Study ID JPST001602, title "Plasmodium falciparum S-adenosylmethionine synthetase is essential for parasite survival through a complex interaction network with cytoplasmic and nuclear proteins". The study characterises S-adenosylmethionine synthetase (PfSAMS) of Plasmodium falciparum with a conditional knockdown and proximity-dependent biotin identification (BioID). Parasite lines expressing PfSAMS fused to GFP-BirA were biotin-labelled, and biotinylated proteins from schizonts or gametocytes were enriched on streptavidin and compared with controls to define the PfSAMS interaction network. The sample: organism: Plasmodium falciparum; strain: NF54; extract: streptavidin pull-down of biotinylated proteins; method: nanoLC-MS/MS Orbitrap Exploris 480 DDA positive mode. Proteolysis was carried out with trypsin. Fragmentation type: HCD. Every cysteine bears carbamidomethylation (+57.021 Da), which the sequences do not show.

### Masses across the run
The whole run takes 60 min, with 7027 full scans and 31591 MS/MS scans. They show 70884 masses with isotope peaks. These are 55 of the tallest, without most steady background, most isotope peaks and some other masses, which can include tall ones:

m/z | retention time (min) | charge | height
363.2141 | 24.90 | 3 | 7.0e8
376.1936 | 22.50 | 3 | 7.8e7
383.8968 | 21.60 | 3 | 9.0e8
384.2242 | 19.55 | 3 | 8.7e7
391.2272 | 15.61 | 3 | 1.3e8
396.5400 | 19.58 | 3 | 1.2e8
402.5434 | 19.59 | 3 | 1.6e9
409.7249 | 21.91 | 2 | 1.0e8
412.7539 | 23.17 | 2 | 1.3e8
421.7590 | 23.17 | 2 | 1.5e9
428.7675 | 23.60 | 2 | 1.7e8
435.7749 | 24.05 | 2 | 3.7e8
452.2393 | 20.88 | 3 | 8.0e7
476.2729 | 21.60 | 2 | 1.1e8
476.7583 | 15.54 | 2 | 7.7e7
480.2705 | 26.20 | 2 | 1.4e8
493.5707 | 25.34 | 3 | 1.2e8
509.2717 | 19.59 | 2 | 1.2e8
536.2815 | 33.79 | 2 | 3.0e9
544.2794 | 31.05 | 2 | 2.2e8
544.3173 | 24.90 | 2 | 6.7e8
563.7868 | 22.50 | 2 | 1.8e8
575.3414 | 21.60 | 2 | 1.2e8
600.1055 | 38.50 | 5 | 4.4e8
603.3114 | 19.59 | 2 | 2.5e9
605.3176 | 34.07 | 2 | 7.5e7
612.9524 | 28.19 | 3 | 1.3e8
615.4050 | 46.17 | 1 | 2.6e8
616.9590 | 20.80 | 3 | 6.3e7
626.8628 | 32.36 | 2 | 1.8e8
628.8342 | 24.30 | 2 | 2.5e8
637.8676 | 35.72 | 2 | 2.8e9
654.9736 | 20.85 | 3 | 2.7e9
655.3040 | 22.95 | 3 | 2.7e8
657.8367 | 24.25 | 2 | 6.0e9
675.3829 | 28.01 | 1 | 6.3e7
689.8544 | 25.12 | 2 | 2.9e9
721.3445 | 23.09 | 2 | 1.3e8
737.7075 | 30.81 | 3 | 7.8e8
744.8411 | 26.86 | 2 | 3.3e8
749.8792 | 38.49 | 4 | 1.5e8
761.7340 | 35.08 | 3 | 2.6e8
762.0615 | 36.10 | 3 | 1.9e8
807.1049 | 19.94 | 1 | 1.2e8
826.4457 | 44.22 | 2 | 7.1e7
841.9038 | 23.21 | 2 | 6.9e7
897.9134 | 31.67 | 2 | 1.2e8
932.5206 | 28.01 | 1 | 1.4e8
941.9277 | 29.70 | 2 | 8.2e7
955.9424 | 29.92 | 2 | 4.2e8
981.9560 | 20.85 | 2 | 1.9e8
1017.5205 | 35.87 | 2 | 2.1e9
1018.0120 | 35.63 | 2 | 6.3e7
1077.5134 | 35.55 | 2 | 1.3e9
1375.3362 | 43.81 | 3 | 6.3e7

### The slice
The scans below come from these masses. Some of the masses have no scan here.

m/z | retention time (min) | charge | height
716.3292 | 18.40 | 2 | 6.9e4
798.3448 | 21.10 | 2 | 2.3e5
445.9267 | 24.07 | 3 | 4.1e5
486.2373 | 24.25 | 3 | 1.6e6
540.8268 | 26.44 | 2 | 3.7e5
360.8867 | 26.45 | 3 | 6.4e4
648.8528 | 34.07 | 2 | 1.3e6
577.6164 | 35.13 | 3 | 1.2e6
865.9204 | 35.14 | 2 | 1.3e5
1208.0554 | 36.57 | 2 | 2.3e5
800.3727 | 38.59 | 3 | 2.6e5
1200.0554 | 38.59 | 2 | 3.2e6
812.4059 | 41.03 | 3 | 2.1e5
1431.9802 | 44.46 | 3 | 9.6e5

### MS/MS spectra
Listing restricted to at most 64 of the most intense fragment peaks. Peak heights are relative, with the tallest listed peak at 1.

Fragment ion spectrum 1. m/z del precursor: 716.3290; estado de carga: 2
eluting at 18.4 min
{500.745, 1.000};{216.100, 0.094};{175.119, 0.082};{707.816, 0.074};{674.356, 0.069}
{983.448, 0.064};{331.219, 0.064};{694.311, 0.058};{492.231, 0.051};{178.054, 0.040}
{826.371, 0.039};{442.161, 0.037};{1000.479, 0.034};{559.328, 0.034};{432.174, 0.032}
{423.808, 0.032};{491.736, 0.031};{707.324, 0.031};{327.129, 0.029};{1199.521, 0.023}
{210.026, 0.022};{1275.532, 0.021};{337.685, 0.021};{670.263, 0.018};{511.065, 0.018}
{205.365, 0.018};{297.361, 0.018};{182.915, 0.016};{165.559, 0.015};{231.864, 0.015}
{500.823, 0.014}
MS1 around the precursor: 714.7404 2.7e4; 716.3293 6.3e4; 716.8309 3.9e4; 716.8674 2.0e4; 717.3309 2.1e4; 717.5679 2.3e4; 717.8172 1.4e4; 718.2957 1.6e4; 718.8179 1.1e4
Fragment ions: 175.119 (y1) | 216.100 (b2) | 327.129 (internal DPN) | 331.219 (y2) | 432.174 (b4) | 491.736 (y8-H2O^2+) | 492.231 (y8-NH3^2+) | 500.745 (y8^2+) | 559.328 (y4) | 674.356 (y5) | 707.324 (precursor-H2O^2+) | 707.816 (precursor-NH3^2+) | 983.448 (y8-NH3) | 1000.479 (y8) | 1199.521 (y10-NH3)
Hits:
  TNTDPNDDVERR: 99%

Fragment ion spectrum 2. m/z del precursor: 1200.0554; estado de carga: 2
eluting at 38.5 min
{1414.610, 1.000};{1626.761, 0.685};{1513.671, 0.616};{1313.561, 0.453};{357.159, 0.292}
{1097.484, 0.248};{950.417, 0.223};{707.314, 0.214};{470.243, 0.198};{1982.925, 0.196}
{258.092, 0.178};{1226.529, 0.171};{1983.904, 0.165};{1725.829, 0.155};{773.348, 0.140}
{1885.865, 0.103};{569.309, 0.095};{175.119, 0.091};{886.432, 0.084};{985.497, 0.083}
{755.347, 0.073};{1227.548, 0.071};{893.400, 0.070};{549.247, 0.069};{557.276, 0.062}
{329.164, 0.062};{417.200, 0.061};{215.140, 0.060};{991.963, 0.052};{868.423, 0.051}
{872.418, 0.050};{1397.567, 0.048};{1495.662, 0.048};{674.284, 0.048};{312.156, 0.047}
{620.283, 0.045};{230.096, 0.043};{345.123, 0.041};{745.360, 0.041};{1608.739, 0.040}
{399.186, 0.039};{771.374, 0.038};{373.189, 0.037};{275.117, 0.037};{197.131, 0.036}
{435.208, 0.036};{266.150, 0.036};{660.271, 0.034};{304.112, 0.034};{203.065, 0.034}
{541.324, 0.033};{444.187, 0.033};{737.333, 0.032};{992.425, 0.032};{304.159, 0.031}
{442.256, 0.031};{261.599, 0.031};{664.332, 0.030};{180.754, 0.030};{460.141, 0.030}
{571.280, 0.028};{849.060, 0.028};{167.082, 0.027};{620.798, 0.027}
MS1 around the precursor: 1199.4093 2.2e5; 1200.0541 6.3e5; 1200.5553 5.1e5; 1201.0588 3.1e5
Fragment ions: 175.119 (y1) | 197.131 (b2-H2O) | 203.065 (internal DS) | 215.140 (b2) | 230.096 (internal PC-CO) | 258.092 (internal PC) | 304.112 (internal TDS) | 304.159 (y2) | 312.156 (b3-H2O) | 345.123 (internal SPC) | 357.159 (internal PCV) | 373.189 (internal CVL) | 399.186 (b4-H2O) | 417.200 (b4) | 435.208 (y3) | 470.243 (internal PCVL) | 549.247 (y4) | 569.309 (internal PCVLV) | 620.283 (y5) | 674.284 (b6) | 707.314 (y6) | 745.360 (a7) | 755.347 (b7-H2O) | 773.348 (b7) | 868.423 (b8-H2O) | 886.432 (b8) | 893.400 (y7) | 950.417 (y8) | 985.497 (b9) | 991.963 (y17^2+) | 1097.484 (y9) | 1226.529 (y10) | 1313.561 (y11) | 1397.567 (y12-NH3) | 1414.610 (y12) | 1495.662 (y13-H2O) | 1513.671 (y13) | 1608.739 (y14-H2O) | 1626.761 (y14) | 1725.829 (y15) | 1885.865 (y16) | 1982.925 (y17)
Hits:
  ITDSPCVLVTSEFGWSANMER: 99%

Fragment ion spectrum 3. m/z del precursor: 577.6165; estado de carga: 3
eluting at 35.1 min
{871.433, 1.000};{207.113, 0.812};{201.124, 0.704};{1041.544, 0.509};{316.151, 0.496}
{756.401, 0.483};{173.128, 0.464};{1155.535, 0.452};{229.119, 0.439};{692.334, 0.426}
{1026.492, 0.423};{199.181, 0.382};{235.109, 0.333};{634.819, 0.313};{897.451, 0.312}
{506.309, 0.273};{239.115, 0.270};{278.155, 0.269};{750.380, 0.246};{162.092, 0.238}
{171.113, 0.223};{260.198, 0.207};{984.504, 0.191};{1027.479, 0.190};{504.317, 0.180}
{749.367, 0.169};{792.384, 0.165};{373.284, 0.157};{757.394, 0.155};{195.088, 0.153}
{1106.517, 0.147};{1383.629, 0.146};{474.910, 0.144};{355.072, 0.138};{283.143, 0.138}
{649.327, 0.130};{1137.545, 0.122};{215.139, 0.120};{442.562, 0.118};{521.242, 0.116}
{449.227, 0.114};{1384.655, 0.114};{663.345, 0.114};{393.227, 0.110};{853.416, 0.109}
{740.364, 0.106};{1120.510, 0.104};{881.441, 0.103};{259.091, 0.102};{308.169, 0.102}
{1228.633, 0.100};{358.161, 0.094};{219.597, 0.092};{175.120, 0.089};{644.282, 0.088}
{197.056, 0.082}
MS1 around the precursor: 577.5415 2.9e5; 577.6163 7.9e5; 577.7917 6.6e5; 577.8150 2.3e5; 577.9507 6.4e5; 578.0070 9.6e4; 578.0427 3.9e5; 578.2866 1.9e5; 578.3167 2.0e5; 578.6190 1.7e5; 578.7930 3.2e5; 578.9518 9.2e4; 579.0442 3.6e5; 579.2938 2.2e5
Fragment ions: 207.113 (a2) | 235.109 (b2) | 278.155 (y2) | 316.151 (internal SID) | 358.161 (internal DIE) | 449.227 (y7^2+) | 521.242 (y4) | 634.819 (y10^2+) | 649.327 (y5) | 692.334 (y11^2+) | 740.364 (y12-NH3^2+) | 750.380 (y6) | 792.384 (y13^2+) | 897.451 (y7) | 1026.492 (y8) | 1137.545 (y9-H2O) | 1155.535 (y9) | 1383.629 (y11)
Hits:
  FSIDIEEFTKNEMK: 99%
Probable second peptide in the scan: LGIDSYIFAR, charge 2, m/z 577.81; its peaks: 171.113 (b2) | 175.120 (y1) | 393.227 (y3) | 506.309 (y4) | 756.401 (y6) | 871.433 (y7)

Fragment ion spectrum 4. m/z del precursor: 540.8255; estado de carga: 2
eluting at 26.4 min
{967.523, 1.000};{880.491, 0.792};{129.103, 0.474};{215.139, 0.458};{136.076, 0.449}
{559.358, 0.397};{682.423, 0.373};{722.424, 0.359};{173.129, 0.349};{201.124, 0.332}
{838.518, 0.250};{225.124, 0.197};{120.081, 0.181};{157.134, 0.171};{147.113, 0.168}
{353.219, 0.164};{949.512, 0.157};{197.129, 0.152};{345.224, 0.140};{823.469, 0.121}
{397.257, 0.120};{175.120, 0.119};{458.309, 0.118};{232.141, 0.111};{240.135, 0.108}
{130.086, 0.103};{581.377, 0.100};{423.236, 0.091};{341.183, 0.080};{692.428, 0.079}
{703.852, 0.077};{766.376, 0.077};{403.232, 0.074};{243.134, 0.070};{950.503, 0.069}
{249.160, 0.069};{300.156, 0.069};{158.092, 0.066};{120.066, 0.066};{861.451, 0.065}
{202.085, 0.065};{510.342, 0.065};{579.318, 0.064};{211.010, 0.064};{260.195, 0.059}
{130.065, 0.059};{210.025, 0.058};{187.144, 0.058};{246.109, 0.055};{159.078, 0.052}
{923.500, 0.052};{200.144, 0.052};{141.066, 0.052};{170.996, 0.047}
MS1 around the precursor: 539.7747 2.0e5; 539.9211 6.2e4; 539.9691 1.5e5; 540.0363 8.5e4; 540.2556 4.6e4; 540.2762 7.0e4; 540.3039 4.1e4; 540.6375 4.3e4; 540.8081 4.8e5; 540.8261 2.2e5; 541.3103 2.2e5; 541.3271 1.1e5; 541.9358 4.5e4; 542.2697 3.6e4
Fragment ions: 129.103 (y1-H2O) | 130.086 (y1-NH3) | 147.113 (y1) | 215.139 (a2) | 225.124 (b2-H2O) | 243.134 (b2) | 260.195 (y2) | 300.156 (b3) | 397.257 (y3) | 423.236 (internal TAIH) | 510.342 (y4) | 581.377 (y5) | 682.423 (y6) | 838.518 (y8)
Hits:
  ELGVTAIHIK: 99%
Probable second peptide in the scan: ISGTYTLIGR, charge 2, m/z 540.81; its peaks: 175.120 (y1) | 201.124 (b2) | 232.141 (y2) | 345.224 (y3) | 458.309 (y4) | 559.358 (y5) | 722.424 (y6) | 823.469 (y7) | 880.491 (y8) | 967.523 (y9)

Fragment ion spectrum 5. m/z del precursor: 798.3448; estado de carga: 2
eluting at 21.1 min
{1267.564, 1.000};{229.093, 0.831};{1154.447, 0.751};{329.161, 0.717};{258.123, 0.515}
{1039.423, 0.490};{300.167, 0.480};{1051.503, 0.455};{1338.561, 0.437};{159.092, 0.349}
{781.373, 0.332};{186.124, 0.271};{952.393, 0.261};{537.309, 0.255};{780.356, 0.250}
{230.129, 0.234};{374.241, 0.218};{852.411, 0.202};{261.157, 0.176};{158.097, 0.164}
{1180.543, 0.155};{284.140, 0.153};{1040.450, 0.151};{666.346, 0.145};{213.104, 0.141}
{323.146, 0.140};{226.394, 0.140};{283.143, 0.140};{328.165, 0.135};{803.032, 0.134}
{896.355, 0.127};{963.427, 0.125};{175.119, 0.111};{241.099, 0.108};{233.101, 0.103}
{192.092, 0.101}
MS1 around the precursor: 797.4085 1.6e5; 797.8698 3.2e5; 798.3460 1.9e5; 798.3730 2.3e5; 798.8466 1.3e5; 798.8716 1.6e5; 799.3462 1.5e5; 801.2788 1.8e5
Fragment ions: 159.092 (imm. W) | 175.119 (y1) | 230.129 (a2) | 258.123 (b2) | 329.161 (b3) | 952.393 (y8) | 1039.423 (y9) | 1154.447 (y10) | 1338.561 (y12)
Hits:
  WAAIDSSSSEEEER: 90%
Probable second peptide in the scan: GGNVSEAQADEYLNK, charge 2, m/z 797.87; its peaks: 229.093 (b3) | 261.157 (y2) | 374.241 (y3) | 666.346 (y5) | 781.373 (y6) | 852.411 (y7) | 1051.503 (y9) | 1180.543 (y10)

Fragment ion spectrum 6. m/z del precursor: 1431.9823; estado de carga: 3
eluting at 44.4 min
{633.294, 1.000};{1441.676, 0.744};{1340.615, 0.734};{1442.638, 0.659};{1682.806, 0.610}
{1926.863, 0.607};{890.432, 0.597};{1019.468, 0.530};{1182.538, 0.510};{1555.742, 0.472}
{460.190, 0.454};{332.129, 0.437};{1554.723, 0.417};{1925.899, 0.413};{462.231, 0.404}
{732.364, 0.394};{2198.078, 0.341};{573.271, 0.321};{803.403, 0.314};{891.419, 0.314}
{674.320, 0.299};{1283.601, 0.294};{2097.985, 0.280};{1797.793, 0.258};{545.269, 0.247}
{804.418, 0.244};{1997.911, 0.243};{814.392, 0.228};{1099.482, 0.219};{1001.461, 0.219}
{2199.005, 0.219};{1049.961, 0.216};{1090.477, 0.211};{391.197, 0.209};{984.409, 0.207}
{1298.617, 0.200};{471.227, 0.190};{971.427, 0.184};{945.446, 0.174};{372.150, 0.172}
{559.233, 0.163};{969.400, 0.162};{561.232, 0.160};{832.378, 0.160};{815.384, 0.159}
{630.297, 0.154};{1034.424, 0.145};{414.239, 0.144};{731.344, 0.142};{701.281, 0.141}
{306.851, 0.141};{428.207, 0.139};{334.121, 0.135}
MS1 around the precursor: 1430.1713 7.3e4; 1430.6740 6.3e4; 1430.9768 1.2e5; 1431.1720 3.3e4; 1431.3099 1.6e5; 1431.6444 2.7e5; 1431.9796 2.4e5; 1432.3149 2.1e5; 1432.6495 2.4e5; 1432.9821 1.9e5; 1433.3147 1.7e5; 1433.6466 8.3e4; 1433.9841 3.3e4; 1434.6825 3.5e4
Fragment ions: none
Hits: no reliable match

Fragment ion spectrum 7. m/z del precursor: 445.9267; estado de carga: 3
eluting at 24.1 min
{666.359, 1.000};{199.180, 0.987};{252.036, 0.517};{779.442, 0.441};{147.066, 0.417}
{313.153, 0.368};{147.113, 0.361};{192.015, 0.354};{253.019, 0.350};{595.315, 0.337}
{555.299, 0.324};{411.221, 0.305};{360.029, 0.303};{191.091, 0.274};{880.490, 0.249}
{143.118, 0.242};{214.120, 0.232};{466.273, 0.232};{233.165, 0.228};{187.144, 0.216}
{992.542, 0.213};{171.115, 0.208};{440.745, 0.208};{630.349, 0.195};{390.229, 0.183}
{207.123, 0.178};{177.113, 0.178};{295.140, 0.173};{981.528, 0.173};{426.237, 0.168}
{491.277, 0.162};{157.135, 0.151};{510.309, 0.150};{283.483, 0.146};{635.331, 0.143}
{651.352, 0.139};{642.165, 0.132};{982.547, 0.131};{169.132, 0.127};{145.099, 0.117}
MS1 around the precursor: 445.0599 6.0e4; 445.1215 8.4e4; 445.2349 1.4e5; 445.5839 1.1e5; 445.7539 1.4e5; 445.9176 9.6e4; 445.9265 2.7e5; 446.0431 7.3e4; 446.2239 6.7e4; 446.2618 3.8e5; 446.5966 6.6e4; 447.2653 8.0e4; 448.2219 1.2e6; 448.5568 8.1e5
Fragment ions: 143.118 (internal IG-CO) | 147.113 (y1) | 171.115 (internal IG) | 199.180 (a2) | 390.229 (y6^2+) | 440.745 (y7^2+) | 466.273 (y3) | 491.277 (y8^2+) | 555.299 (y10^2+) | 595.315 (y4) | 666.359 (y5) | 779.442 (y6) | 880.490 (y7) | 981.528 (y8)
Hits:
  LIGATTIAEYRK: 99%

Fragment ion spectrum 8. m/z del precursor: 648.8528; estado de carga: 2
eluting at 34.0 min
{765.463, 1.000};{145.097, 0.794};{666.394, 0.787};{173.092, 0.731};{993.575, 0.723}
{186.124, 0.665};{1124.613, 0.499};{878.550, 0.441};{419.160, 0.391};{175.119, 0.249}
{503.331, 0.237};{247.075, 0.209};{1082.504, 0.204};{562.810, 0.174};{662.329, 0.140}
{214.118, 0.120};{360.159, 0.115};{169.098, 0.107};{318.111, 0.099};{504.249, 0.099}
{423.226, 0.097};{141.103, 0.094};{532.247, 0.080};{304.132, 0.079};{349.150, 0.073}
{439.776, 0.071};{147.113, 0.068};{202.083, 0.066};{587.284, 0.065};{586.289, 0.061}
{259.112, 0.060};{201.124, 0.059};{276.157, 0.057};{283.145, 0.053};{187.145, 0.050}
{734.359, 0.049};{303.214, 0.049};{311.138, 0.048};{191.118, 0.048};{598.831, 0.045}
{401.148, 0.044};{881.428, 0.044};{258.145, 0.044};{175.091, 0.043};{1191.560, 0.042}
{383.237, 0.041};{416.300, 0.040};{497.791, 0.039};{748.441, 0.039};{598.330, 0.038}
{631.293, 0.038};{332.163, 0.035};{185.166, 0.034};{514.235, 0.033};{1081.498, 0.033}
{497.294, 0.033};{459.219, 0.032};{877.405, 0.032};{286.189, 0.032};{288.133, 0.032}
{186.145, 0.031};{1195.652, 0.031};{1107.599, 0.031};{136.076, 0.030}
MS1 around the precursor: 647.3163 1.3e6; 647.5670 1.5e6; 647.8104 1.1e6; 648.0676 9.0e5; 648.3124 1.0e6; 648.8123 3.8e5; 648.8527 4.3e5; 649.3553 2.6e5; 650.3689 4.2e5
Fragment ions: 136.076 (imm. Y) | 145.097 (a2) | 173.092 (b2) | 175.119 (y1) | 201.124 (internal SL) | 247.075 (internal MD) | 286.189 (y2-NH3) | 303.214 (y2) | 304.132 (b3) | 318.111 (internal AMD) | 360.159 (internal MDI) | 383.237 (y6^2+) | 401.148 (b4-H2O) | 416.300 (y3) | 419.160 (b4) | 439.776 (y7^2+) | 497.294 (y8^2+) | 497.791 (y8^2+ M+1) | 503.331 (y4) | 504.249 (a5) | 514.235 (b5-H2O) | 532.247 (b5) | 562.810 (y9^2+) | 598.330 (y10^2+) | 598.831 (y10^2+ M+1) | 666.394 (y5) | 748.441 (y6-NH3) | 765.463 (y6) | 878.550 (y7) | 993.575 (y8) | 1124.613 (y9) | 1195.652 (y10)
Hits:
  TAMDIVYSLKR: 99%

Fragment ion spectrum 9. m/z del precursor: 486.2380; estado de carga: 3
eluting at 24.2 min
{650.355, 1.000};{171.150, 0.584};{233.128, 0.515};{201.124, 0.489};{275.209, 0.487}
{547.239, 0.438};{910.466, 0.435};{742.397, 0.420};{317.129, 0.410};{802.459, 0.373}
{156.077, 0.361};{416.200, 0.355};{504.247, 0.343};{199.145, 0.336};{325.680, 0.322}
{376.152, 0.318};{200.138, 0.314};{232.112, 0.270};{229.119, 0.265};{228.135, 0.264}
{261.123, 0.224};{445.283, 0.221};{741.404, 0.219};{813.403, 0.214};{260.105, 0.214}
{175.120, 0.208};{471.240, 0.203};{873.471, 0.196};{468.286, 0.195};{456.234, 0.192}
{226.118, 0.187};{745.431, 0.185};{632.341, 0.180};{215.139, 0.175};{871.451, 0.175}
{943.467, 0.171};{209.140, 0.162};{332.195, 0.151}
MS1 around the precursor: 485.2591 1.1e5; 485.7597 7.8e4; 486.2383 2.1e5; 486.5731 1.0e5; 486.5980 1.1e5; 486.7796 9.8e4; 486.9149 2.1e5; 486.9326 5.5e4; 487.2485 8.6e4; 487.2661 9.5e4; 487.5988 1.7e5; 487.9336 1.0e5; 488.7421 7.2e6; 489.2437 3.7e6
Fragment ions: 232.112 (a2) | 260.105 (b2) | 275.209 (y2) | 317.129 (internal CVG) | 325.680 (y5^2+) | 376.152 (internal PYD) | 416.200 (b4) | 504.247 (internal PYDK) | 547.239 (b5) | 632.341 (y5-H2O) | 650.355 (y5) | 813.403 (y6) | 910.466 (y7)
Hits:
  VCVGMPYPYDKK: 98%

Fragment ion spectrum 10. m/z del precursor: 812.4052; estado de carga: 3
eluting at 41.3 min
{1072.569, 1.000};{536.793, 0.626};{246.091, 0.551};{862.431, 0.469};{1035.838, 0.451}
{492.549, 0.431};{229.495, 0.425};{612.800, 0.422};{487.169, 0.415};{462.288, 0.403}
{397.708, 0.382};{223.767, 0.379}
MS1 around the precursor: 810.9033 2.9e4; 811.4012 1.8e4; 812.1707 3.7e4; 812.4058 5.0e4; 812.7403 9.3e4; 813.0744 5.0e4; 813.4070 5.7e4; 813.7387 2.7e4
Fragment ions: 246.091 (b2) | 536.793 (y9^2+) | 862.431 (y7) | 1072.569 (y9)
Hits:
  MNLGDKNNLESFPLDELNMLK: 60%

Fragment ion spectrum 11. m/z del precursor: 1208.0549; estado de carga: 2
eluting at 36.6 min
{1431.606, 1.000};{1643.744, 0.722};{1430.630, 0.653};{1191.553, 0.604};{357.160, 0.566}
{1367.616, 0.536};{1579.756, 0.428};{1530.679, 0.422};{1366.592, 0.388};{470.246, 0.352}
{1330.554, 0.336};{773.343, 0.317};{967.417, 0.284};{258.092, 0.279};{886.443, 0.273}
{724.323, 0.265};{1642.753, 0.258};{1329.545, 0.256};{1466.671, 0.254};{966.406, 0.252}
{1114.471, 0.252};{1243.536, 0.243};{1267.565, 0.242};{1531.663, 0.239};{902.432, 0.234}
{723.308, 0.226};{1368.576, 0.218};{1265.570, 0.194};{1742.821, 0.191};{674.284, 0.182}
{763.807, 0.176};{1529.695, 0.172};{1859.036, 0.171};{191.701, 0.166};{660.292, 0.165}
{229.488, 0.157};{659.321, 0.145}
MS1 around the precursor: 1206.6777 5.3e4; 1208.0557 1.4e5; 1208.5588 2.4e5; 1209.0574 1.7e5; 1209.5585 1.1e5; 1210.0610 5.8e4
Against scan 2, this peptide measures about 16.00 Da heavier. Shared peaks include that scan's b6, b7 and b8. Shifted by that mass: scan 2's y6 to 723.308, y8 to 966.406, y11 to 1329.545, y13 to 1529.695, y14 to 1642.753.
Fragment ions: 674.284 (b6) | 723.308 (y6) | 773.343 (b7) | 886.443 (b8) | 966.406 (y8) | 967.417 (y8 M+1) | 1329.545 (y11) | 1330.554 (y11 M+1) | 1366.592 (y12-CH4SO) | 1529.695 (y13) | 1642.753 (y14)
Hits:
  ITDSPCVLVTSEFGWSANM(ox)ER: 90%

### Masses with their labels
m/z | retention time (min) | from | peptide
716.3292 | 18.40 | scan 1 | TNTDPNDDVERR
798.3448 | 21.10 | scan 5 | WAAIDSSSSEEEER
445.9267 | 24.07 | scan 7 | LIGATTIAEYRK
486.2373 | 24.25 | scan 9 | VCVGMPYPYDKK
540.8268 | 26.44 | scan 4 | ELGVTAIHIK
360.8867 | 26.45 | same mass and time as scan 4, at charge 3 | ELGVTAIHIK
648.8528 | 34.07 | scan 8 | TAMDIVYSLKR
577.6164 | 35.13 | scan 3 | FSIDIEEFTKNEMK
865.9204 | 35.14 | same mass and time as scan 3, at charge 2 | FSIDIEEFTKNEMK
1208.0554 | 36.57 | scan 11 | ITDSPCVLVTSEFGWSANM(ox)ER
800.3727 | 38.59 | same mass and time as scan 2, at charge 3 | ITDSPCVLVTSEFGWSANMER
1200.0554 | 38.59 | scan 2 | ITDSPCVLVTSEFGWSANMER
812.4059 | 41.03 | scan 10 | MNLGDKNNLESFPLDELNMLK (uncertain)
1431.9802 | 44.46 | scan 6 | unassigned